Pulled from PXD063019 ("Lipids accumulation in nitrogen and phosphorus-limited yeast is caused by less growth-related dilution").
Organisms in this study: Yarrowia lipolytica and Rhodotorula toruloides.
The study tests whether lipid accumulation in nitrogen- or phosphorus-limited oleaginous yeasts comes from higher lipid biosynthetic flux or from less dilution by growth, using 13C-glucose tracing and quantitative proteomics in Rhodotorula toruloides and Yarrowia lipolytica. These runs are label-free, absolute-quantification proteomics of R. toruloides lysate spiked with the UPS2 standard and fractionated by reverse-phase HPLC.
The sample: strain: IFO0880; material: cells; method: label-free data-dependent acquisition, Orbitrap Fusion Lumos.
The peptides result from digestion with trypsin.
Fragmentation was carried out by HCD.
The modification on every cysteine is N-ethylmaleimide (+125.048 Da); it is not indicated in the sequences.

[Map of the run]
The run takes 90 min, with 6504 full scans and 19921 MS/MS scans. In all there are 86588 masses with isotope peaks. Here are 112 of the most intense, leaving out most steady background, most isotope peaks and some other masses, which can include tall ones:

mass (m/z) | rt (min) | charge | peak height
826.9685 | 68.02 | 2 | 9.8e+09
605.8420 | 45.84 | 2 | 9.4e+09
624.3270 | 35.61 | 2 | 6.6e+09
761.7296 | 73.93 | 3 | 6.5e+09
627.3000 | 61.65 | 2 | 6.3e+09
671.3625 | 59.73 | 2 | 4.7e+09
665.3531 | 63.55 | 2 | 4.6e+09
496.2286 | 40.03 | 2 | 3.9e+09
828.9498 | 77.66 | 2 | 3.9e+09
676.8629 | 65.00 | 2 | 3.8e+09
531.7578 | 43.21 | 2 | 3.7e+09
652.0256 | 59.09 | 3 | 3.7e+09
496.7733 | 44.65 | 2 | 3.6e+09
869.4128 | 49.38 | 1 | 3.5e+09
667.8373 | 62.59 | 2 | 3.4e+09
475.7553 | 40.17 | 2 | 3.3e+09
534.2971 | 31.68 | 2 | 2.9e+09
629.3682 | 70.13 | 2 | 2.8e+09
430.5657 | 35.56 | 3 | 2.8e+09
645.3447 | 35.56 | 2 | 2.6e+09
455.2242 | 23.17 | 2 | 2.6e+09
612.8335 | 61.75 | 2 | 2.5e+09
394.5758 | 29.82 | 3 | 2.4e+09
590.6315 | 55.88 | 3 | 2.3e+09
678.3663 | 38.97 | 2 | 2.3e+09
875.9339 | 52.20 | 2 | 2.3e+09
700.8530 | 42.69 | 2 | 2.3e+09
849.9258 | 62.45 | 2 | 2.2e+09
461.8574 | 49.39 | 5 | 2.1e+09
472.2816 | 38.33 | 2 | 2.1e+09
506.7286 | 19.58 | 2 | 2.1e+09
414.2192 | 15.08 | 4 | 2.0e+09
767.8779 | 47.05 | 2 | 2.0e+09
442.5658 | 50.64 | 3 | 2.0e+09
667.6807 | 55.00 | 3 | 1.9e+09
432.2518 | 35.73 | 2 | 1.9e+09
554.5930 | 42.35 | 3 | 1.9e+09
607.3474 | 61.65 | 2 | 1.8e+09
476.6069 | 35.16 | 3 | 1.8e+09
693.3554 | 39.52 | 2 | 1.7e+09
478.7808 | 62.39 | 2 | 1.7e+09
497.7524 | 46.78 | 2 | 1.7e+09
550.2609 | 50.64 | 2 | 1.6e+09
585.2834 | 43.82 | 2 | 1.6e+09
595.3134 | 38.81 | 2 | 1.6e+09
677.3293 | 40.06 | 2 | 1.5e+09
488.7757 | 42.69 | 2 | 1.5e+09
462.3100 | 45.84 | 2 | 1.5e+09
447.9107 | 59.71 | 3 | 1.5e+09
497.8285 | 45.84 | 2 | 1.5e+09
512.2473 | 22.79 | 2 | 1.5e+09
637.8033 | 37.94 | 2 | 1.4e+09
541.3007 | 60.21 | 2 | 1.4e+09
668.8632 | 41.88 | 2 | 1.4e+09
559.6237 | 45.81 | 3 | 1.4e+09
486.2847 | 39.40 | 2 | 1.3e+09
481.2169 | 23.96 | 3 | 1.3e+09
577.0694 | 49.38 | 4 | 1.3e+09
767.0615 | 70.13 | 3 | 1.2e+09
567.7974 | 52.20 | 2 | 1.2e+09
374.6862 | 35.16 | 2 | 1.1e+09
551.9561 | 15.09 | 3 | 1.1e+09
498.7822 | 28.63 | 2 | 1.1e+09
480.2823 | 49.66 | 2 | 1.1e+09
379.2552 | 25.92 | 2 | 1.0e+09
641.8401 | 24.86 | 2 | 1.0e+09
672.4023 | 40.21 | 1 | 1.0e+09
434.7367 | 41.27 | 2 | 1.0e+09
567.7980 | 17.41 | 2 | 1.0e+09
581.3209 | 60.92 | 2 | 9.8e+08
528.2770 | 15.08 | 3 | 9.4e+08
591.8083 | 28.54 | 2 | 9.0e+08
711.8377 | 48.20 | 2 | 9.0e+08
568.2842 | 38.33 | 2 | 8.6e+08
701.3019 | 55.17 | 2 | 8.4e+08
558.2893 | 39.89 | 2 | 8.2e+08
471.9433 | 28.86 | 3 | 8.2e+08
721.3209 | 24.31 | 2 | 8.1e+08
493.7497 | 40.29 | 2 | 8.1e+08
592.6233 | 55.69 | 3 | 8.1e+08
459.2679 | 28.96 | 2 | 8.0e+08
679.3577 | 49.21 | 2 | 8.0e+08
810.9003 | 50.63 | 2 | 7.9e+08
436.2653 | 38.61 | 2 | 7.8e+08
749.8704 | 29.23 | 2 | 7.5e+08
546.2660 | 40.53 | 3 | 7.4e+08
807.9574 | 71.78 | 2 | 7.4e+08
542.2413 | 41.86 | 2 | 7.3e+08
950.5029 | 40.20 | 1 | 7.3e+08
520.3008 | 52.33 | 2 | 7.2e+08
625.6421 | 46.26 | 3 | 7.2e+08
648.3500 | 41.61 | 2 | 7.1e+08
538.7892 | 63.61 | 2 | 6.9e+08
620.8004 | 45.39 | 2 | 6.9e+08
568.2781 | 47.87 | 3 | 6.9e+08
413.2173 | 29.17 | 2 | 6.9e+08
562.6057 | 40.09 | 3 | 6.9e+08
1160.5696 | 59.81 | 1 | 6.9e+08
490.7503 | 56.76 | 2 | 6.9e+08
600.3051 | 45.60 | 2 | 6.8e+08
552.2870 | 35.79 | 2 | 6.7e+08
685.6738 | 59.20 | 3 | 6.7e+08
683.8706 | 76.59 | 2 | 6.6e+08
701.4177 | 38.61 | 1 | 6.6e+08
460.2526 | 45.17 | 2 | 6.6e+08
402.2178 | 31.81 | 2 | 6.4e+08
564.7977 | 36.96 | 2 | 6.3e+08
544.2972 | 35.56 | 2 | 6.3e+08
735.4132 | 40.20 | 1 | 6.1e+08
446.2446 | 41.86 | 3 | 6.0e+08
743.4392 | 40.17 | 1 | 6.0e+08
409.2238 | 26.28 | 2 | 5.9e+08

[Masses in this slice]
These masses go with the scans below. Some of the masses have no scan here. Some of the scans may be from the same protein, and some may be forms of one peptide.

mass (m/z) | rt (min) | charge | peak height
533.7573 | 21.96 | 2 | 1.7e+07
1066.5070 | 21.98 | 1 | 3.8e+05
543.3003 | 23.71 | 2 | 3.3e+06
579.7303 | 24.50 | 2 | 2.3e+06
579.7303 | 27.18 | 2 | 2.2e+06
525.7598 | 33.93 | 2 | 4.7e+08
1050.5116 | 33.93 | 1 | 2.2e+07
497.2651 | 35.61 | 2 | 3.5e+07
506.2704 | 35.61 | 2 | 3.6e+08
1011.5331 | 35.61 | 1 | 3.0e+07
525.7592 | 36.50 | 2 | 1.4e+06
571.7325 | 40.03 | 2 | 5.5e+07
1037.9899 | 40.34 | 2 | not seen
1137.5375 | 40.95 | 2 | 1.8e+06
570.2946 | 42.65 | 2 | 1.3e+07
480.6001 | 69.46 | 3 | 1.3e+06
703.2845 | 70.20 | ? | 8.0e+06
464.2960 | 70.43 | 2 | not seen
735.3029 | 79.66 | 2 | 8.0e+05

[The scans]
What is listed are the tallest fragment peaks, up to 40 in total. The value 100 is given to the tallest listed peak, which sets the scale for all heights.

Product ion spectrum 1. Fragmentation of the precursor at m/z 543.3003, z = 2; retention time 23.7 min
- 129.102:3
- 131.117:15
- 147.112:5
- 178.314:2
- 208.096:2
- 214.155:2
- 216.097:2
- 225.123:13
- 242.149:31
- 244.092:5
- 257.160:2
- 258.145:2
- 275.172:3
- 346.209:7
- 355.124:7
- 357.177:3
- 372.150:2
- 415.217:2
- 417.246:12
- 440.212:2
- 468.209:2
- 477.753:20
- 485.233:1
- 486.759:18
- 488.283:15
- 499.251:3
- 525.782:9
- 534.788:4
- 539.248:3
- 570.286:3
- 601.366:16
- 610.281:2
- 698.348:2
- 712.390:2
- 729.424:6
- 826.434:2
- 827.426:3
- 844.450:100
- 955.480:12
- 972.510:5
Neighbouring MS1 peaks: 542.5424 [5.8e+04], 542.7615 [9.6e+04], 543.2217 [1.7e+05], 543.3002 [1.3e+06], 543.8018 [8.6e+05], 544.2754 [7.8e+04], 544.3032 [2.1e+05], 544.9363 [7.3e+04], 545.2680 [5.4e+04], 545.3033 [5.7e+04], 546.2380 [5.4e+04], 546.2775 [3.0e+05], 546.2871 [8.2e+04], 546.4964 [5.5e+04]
Hits:
* IQDQLAAAQK, probability 99%
Protein: Eukaryotic translation initiation factor 3 subunit L (FGENESH: predicted gene_7.194, A0A0K3CG87)
Peaks accounted for: 844.450 (y8), 242.149 (b2), 477.753 (y9-H2O++), 486.759 (y9++), 601.366 (y6), 488.283 (y5), 225.123 (b2-NH3), 955.480 (y9-NH3), 417.246 (y4), 346.209 (y3), 729.424 (y7), 972.510 (y9), 147.112 (y1), 244.092 (internal QD), 534.788 (prec-NH3++), 357.177 (b3), 129.102 (y1-H2O), 275.172 (y2), 827.426 (y8-NH3), 258.145 (y2-NH3), 468.209 (b4-NH3), 214.155 (a2), 372.150 (internal QDQ), 826.434 (y8-H2O), 257.160 (y2-H2O), 216.097 (internal QD-CO), 485.233 (b4)

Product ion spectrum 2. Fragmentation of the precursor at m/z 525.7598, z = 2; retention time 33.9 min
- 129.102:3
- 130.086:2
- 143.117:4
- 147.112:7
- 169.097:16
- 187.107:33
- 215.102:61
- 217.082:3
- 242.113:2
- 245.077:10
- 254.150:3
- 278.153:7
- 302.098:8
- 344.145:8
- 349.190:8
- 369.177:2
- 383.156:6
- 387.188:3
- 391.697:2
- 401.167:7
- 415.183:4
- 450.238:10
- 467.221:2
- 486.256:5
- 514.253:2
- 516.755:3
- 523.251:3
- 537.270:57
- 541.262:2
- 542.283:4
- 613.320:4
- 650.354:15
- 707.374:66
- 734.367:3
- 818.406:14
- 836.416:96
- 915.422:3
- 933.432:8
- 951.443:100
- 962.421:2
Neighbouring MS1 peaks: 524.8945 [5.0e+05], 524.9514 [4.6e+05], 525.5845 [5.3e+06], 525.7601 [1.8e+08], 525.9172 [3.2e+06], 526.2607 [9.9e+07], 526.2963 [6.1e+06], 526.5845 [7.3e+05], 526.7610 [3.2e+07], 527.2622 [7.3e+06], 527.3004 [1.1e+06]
Hits:
* VDEGISTAMK, probability 99%
Protein: Eukaryotic translation initiation factor 3 subunit L (FGENESH: predicted gene_7.194, A0A0K3CG87)
Peaks accounted for: 951.443 (y9), 836.416 (y8), 707.374 (y7), 215.102 (b2), 537.270 (y5), 187.107 (a2), 650.354 (y6), 818.406 (y8-H2O), 450.238 (y4), 245.077 (internal DE), 302.098 (internal DEG), 344.145 (b3), 349.190 (y3), 933.432 (y9-H2O), 278.153 (y2), 147.112 (y1), 401.167 (b4), 383.156 (b4-H2O), 486.256 (a5), 415.183 (internal DEGI), 516.755 (prec-H2O++), 217.082 (internal DE-CO), 387.188 (internal EGIS), 129.102 (y1-H2O), 130.086 (y1-NH3), 467.221 (y9-H2O++), 514.253 (b5)

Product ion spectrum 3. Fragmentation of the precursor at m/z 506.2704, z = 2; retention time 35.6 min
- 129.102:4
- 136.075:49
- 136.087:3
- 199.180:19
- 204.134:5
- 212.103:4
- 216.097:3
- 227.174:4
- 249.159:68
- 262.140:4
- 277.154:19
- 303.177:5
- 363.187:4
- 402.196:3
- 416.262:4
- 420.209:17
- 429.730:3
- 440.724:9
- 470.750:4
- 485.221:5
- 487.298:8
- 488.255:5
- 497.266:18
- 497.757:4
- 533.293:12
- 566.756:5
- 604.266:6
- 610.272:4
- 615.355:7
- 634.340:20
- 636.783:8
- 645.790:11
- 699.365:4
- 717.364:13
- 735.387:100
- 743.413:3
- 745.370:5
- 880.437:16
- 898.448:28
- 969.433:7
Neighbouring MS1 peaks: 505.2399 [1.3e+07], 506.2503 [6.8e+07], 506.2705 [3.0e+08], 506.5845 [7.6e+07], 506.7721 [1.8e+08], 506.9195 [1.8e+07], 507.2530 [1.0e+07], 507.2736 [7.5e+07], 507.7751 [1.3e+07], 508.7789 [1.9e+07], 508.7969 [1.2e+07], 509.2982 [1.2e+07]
Hits:
* LYTTLGTDK, probability 99%
Protein: Eukaryotic translation initiation factor 3 subunit L (FGENESH: predicted gene_7.194, A0A0K3CG87)
Peaks accounted for: 735.387 (y7), 249.159 (a2), 136.075 (imm. Y), 898.448 (y8), 634.340 (y6), 277.154 (b2), 497.266 (prec-H2O++), 420.209 (y4), 880.437 (y8-H2O), 533.293 (y5), 440.724 (y8-H2O++), 262.140 (y2), 497.757 (prec-NH3++), 363.187 (y3), 129.102 (y1-H2O), 402.196 (y4-H2O)

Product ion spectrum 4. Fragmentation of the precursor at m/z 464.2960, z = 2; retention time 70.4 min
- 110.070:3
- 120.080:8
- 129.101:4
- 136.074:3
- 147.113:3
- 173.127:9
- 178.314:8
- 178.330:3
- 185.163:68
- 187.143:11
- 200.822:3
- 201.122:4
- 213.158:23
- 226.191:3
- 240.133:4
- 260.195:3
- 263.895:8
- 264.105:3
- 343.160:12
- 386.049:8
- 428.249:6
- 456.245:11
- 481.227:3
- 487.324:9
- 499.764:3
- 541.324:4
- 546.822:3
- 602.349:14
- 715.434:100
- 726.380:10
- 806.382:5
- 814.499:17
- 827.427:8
Hits:
* LVIDNLLK, probability 99%
Protein: U3 small nucleolar RNA-associated protein 6-domain containing protein (AAT19DRAFT_9964, A0A2T0A1G7)
Peaks accounted for: 715.434 (y6), 185.163 (a2), 213.158 (b2), 814.499 (y7), 602.349 (y5), 343.160 (internal IDN), 456.245 (internal IDNL), 487.324 (y4), 129.101 (y1-H2O), 260.195 (y2), 147.113 (y1)

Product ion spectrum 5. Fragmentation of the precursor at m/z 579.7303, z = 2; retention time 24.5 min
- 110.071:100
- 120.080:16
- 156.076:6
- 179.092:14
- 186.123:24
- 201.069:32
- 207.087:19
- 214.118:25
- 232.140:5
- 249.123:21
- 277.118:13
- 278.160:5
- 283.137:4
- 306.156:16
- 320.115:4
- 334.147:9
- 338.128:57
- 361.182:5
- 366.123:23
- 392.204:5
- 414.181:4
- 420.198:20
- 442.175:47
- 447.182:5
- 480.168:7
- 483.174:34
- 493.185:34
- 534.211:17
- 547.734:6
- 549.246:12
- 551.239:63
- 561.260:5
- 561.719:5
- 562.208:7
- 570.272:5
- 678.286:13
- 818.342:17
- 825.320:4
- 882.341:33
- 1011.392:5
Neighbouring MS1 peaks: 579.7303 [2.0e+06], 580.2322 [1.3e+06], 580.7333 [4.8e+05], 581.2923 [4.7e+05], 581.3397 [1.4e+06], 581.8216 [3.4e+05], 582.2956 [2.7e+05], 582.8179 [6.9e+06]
Hits:
* FEGM[Oxidation]EGMEGR, probability 99%
Protein: Uncharacterized protein (AAT19DRAFT_16216, A0A2T0A635)
Peaks accounted for: 882.341 (y8), 249.123 (a2), 818.342 (y8-CH4SO), 120.080 (imm. F), 277.118 (b2), 678.286 (y6), 549.246 (y5), 547.734 (prec-CH4SO++), 232.140 (y2), 1011.392 (y9), 361.182 (y3), 825.320 (y7)

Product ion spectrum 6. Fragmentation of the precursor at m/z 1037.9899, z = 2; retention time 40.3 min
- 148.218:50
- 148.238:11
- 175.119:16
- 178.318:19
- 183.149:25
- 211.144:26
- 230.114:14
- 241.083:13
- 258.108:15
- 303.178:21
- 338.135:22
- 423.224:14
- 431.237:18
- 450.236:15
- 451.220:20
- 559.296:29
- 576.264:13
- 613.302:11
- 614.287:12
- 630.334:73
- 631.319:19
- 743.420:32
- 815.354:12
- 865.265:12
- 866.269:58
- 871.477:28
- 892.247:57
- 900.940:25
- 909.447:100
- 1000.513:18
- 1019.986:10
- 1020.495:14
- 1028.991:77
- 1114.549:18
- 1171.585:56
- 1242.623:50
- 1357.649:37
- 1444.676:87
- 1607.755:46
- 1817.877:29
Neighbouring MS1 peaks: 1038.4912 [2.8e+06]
Hits:
* QEPLYSDAGNEQIAQQQR, probability 99%
Protein: Eukaryotic translation initiation factor 3 subunit L (FGENESH: predicted gene_7.194, A0A0K3CG87)
Peaks accounted for: 909.447 (y16++), 1444.676 (y13), 1028.991 (prec-H2O++), 630.334 (y5), 1171.585 (y10), 1242.623 (y11), 1607.755 (y14), 1357.649 (y12), 743.420 (y6), 559.296 (y4), 1817.877 (y16), 871.477 (y7), 211.144 (internal PL), 900.940 (y16-NH3++), 183.149 (internal PL-CO), 338.135 (b3-NH3), 303.178 (y2), 451.220 (b4-NH3), 631.319 (b5), 1114.549 (y9), 431.237 (y3), 1000.513 (y8), 175.119 (y1), 258.108 (b2), 450.236 (b4-H2O), 230.114 (a2), 576.264 (internal PLYSD), 241.083 (b2-NH3), 614.287 (b5-NH3), 815.354 (b7-H2O), 613.302 (b5-H2O)

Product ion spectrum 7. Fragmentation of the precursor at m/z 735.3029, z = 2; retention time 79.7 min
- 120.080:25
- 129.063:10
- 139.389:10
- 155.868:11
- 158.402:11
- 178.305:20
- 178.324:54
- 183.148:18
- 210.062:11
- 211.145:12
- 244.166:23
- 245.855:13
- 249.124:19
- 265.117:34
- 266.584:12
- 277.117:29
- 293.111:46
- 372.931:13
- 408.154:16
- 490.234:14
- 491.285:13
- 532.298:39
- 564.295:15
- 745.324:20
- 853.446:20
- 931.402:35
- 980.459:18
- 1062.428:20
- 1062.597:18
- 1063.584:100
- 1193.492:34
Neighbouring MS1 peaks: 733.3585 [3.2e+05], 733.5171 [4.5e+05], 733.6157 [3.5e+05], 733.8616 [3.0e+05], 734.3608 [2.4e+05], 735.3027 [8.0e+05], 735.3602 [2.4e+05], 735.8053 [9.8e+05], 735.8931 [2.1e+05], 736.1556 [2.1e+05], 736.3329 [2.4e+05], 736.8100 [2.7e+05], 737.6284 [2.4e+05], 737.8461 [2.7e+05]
Hits:
* FEMMWNEVCR, probability 90%
Protein: U3 small nucleolar RNA-associated protein 6-domain containing protein (AAT19DRAFT_9964, A0A2T0A1G7)
Peaks accounted for: 931.402 (y6), 1193.492 (y8), 277.117 (b2), 120.080 (imm. F), 1062.428 (y7), 745.324 (y5), 249.124 (a2), 408.154 (b3)

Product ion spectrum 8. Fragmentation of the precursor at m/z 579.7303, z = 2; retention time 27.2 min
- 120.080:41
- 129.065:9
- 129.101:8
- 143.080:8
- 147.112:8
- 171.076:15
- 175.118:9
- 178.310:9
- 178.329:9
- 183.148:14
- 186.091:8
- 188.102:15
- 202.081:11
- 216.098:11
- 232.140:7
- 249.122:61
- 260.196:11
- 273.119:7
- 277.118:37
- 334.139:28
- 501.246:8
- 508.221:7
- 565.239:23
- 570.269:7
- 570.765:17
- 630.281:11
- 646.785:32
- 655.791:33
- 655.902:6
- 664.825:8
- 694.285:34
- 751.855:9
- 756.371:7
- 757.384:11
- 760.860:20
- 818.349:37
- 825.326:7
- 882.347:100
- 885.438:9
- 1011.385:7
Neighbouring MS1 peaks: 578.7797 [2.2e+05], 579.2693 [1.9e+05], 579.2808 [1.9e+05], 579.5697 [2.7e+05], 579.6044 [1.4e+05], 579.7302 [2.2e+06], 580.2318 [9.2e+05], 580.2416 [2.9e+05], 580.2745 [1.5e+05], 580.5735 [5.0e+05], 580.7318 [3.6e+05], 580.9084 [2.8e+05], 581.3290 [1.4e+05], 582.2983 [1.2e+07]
The same precursor as scan 5, but 3 min later. A modification may sit on another residue here, which would move the fragments between the two sites. Shared peaks include that scan's b2, y2, y7, y8 and y9.
Hits:
* FEGMEGM[Oxidation]EGR, probability 99%
Protein: Uncharacterized protein (AAT19DRAFT_16216, A0A2T0A635)
Peaks accounted for: 882.347 (y8), 249.122 (a2), 120.080 (imm. F), 277.118 (b2), 818.349 (y8-CH4SO), 694.285 (y6), 334.139 (b3), 565.239 (y5), 630.281 (y6-CH4SO), 175.118 (y1), 1011.385 (y9), 825.326 (y7), 508.221 (y4), 232.140 (y2)

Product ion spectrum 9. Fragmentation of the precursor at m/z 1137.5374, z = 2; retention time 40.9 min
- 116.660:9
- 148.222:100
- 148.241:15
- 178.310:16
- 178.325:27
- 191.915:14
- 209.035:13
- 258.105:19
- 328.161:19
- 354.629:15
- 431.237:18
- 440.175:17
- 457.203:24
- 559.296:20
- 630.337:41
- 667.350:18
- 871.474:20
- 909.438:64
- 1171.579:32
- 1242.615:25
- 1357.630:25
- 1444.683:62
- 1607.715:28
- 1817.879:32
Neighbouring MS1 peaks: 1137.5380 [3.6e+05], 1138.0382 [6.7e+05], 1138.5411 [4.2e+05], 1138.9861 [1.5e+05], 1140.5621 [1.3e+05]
Relative to scan 6, this peptide measures about 199.09 Da heavier. Recurring here: scan 6's y5, y7, y10, y11, y12, y13, y16 and y16++. Moved by the same mass: that scan's b2 to 457.203 (b4 here).
Hits:
* AQQEPLYSDAGNEQIAQQQR, probability 99%
Protein: Eukaryotic translation initiation factor 3 subunit L (FGENESH: predicted gene_7.194, A0A0K3CG87)
Peaks accounted for: 909.438 (y16++), 1444.683 (y13), 630.337 (y5), 1171.579 (y10), 1817.879 (y16), 1607.715 (y14), 1242.615 (y11), 1357.630 (y12), 457.203 (b4), 559.296 (y4), 871.474 (y7), 328.161 (b3), 667.350 (b6), 431.237 (y3), 440.175 (b4-NH3)

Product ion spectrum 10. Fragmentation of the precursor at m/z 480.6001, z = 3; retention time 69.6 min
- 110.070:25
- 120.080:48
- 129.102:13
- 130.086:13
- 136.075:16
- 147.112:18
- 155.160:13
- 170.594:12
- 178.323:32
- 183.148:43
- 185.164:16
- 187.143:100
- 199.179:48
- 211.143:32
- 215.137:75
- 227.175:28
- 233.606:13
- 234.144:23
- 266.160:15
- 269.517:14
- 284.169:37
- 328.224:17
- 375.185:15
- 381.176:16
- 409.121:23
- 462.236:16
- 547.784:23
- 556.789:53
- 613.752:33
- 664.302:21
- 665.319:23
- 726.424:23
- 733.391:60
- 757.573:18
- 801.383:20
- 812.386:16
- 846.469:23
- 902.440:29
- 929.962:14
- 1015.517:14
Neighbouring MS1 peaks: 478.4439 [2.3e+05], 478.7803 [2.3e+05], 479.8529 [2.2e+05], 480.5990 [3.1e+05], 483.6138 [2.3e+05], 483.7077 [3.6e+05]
Hits:
* TLIPLTASPFN[Deamidated]HK, probability 95%
Protein: Uncharacterized protein (AAT19DRAFT_16216, A0A2T0A635)
Peaks accounted for: 187.143 (a2), 215.137 (b2), 556.789 (y10++), 120.080 (imm. F), 199.179 (internal LI-CO), 183.148 (internal IP-CO), 284.169 (y2), 211.143 (internal IP), 902.440 (y8), 227.175 (internal LI), 110.070 (imm. H), 547.784 (y10-H2O++), 801.383 (y7), 147.112 (y1), 328.224 (b3), 266.160 (y2-H2O), 1015.517 (y9), 129.102 (y1-H2O), 130.086 (y1-NH3)

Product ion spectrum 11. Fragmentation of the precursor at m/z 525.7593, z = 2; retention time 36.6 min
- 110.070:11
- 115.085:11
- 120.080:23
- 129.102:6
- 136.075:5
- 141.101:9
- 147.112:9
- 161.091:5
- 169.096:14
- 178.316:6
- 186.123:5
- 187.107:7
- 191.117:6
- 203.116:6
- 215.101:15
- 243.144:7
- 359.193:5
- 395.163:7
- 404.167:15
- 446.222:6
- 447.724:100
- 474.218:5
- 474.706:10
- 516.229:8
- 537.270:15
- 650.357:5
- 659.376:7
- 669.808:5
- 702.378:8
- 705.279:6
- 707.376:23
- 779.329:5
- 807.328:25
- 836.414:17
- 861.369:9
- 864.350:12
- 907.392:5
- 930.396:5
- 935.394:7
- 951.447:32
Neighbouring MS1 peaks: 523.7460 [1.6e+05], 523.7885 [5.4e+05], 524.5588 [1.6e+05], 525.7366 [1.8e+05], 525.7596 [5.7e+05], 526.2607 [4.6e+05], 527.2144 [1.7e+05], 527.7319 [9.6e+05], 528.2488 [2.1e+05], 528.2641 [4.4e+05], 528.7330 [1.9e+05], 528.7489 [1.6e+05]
The same precursor as scan 2, but 3 min later. Recurring here: that scan's b2, y1, y5, y6, y7, y8 and y9.
Hits:
* VDEGISTAMK, probability 99%
Protein: Eukaryotic translation initiation factor 3 subunit L (FGENESH: predicted gene_7.194, A0A0K3CG87)
Peaks accounted for: 951.447 (y9), 707.376 (y7), 836.414 (y8), 537.270 (y5), 215.101 (b2), 147.112 (y1), 187.107 (a2), 129.102 (y1-H2O), 650.357 (y6), 359.193 (internal GIST)

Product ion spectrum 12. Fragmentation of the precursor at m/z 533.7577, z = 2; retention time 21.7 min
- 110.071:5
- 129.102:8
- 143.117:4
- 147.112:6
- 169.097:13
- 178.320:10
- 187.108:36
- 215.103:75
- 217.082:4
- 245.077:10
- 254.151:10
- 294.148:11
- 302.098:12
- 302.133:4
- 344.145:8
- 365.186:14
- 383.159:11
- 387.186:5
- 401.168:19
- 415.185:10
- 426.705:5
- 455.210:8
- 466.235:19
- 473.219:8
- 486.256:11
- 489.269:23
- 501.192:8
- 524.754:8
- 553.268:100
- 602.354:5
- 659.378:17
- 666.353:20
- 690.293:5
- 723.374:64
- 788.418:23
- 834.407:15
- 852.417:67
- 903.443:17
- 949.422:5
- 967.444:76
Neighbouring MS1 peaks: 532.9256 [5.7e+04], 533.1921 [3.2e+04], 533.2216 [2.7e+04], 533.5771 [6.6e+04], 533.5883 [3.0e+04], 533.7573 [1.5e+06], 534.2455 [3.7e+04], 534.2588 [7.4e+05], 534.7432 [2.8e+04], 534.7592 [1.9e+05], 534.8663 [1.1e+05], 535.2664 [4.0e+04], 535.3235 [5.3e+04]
Against scan 2, this peptide measures about 16.00 Da heavier. The peaks in common include scan 2's b2, b3, b4 and y1. Shifted by that mass: scan 2's y2 to 294.148, y3 to 365.186, y4 to 466.235, y5 to 553.268, y6 to 666.353.
Hits:
* VDEGISTAM[Oxidation]K, probability 99%
Protein: Eukaryotic translation initiation factor 3 subunit L (FGENESH: predicted gene_7.194, A0A0K3CG87)
Peaks accounted for: 553.268 (y5), 967.444 (y9), 215.103 (b2), 852.417 (y8), 723.374 (y7), 187.108 (a2), 489.269 (y5-CH4SO), 788.418 (y8-CH4SO), 666.353 (y6), 466.235 (y4), 401.168 (b4), 659.378 (y7-CH4SO), 903.443 (y9-CH4SO), 834.407 (y8-H2O), 365.186 (y3), 302.098 (internal DEG), 383.159 (b4-H2O), 294.148 (y2), 245.077 (internal DE), 415.185 (internal DEGI), 344.145 (b3), 129.102 (y1-H2O), 524.754 (prec-H2O++), 147.112 (y1), 387.186 (internal EGIS), 949.422 (y9-H2O), 426.705 (y8++), 602.354 (y6-CH4SO), 217.082 (internal DE-CO)

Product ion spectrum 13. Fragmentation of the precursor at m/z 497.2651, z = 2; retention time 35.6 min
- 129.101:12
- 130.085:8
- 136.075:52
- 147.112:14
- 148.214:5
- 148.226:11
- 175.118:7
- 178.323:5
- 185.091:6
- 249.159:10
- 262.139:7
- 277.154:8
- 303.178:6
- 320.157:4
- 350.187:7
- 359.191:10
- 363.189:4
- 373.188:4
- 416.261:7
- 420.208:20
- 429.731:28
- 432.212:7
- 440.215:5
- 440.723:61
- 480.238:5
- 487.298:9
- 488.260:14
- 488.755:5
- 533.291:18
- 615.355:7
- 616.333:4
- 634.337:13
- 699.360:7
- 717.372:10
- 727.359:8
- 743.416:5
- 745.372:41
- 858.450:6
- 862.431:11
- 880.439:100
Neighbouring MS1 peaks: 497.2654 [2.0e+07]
Relative to scan 3, the neutral mass is about 18.01 Da lighter. The peaks in common include scan 3's b2, y2, y3, y4, y5 and y6. Moved by the same mass: scan 3's y7 to 717.372, y8 to 880.439.
Hits:
* LYT[Dehydrated]TLGTDK, probability 80%
* LYTT[Dehydrated]LGTDK, probability 10%
The site of the modification is ambiguous.
Protein: Eukaryotic translation initiation factor 3 subunit L (FGENESH: predicted gene_7.194, A0A0K3CG87)
Fragments explained for the first candidate: 880.439 (y8), 440.723 (y8++), 136.075 (imm. Y), 420.208 (y4), 533.291 (y5), 488.260 (prec-H2O++), 147.112 (y1), 634.337 (y6), 129.101 (y1-H2O), 862.431 (y8-H2O), 359.191 (y7++), 249.159 (a2), 717.372 (y7), 277.154 (b2), 130.085 (y1-NH3), 699.360 (y7-H2O), 262.139 (y2), 432.212 (y8-NH3++), 350.187 (y7-H2O++), 185.091 (internal T[Dehydrated]T), 488.755 (prec-NH3++), 616.333 (y6-H2O), 363.189 (y3)

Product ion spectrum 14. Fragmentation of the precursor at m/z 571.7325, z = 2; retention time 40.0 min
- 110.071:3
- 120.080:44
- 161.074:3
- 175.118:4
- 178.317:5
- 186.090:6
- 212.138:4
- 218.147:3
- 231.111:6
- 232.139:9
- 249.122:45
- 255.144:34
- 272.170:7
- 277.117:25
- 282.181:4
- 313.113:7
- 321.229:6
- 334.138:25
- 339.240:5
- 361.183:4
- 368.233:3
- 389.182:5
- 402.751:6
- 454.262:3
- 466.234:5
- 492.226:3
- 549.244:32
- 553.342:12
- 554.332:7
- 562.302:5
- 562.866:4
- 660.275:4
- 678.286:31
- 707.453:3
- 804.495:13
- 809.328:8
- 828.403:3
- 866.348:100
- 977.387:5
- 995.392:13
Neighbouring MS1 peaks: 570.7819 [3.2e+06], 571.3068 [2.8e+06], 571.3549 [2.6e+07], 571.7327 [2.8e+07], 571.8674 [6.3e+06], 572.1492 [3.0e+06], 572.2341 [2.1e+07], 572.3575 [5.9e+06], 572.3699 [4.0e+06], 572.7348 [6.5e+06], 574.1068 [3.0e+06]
Compared with scan 5, this peptide measures about 16.00 Da lighter. Shared peaks include that scan's b2, y2, y3, y5 and y6. Moved by the same mass: scan 5's y7 to 809.328, y8 to 866.348, y9 to 995.392.
Hits:
* FEGMEGMEGR, probability 99%
Protein: Uncharacterized protein (AAT19DRAFT_16216, A0A2T0A635)
Peaks accounted for: 866.348 (y8), 249.122 (a2), 120.080 (imm. F), 549.244 (y5), 678.286 (y6), 334.138 (b3), 277.117 (b2), 995.392 (y9), 232.139 (y2), 809.328 (y7), 977.387 (y9-H2O), 361.183 (y3), 175.118 (y1), 660.275 (y6-H2O), 492.226 (y4)

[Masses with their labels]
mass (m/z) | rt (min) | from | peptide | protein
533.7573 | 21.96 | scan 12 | VDEGISTAM[Oxidation]K | Eukaryotic translation initiation factor 3 subunit L (A0A0K3CG87)
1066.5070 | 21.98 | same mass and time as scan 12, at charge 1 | VDEGISTAM[Oxidation]K | Eukaryotic translation initiation factor 3 subunit L (A0A0K3CG87)
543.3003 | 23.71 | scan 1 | IQDQLAAAQK | Eukaryotic translation initiation factor 3 subunit L (A0A0K3CG87)
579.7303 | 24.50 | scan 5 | FEGM[Oxidation]EGMEGR | Uncharacterized protein (A0A2T0A635)
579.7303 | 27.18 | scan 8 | FEGMEGM[Oxidation]EGR | Uncharacterized protein (A0A2T0A635)
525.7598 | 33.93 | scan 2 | VDEGISTAMK | Eukaryotic translation initiation factor 3 subunit L (A0A0K3CG87)
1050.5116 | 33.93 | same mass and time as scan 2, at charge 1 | VDEGISTAMK | Eukaryotic translation initiation factor 3 subunit L (A0A0K3CG87)
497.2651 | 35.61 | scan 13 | LYT[Dehydrated]TLGTDK (site uncertain) | Eukaryotic translation initiation factor 3 subunit L (A0A0K3CG87)
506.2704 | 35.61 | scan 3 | LYTTLGTDK | Eukaryotic translation initiation factor 3 subunit L (A0A0K3CG87)
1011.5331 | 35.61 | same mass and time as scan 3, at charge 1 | LYTTLGTDK | Eukaryotic translation initiation factor 3 subunit L (A0A0K3CG87)
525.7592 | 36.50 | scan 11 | VDEGISTAMK | Eukaryotic translation initiation factor 3 subunit L (A0A0K3CG87)
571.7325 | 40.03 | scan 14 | FEGMEGMEGR | Uncharacterized protein (A0A2T0A635)
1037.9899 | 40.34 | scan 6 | QEPLYSDAGNEQIAQQQR | Eukaryotic translation initiation factor 3 subunit L (A0A0K3CG87)
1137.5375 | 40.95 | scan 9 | AQQEPLYSDAGNEQIAQQQR | Eukaryotic translation initiation factor 3 subunit L (A0A0K3CG87)
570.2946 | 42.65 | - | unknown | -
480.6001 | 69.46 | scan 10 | TLIPLTASPFN[Deamidated]HK | Uncharacterized protein (A0A2T0A635)
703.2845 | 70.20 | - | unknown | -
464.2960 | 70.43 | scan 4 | LVIDNLLK | U3 small nucleolar RNA-associated protein 6-domain containing protein (A0A2T0A1G7)
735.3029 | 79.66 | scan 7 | FEMMWNEVCR | U3 small nucleolar RNA-associated protein 6-domain containing protein (A0A2T0A1G7)

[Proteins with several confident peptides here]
- Scans 1, 2, 3, 6, 9, 11, 12 and 13: 5 peptides of Eukaryotic translation initiation factor 3 subunit L (FGENESH: predicted gene_7.194, A0A0K3CG87). These scans cover residues 20-39, 229-238, 369-378 and 462-470 of its 2115 residues.
- Scans 4 and 7: 2 peptides of U3 small nucleolar RNA-associated protein 6-domain containing protein (AAT19DRAFT_9964, A0A2T0A1G7). These scans cover residues 286-293 and 707-716 of its 720 residues.
- Scans 5, 8, 10 and 14: 2 peptides of Uncharacterized protein (AAT19DRAFT_16216, A0A2T0A635). These scans cover residues 116-128 and 158-167 of its 212 residues.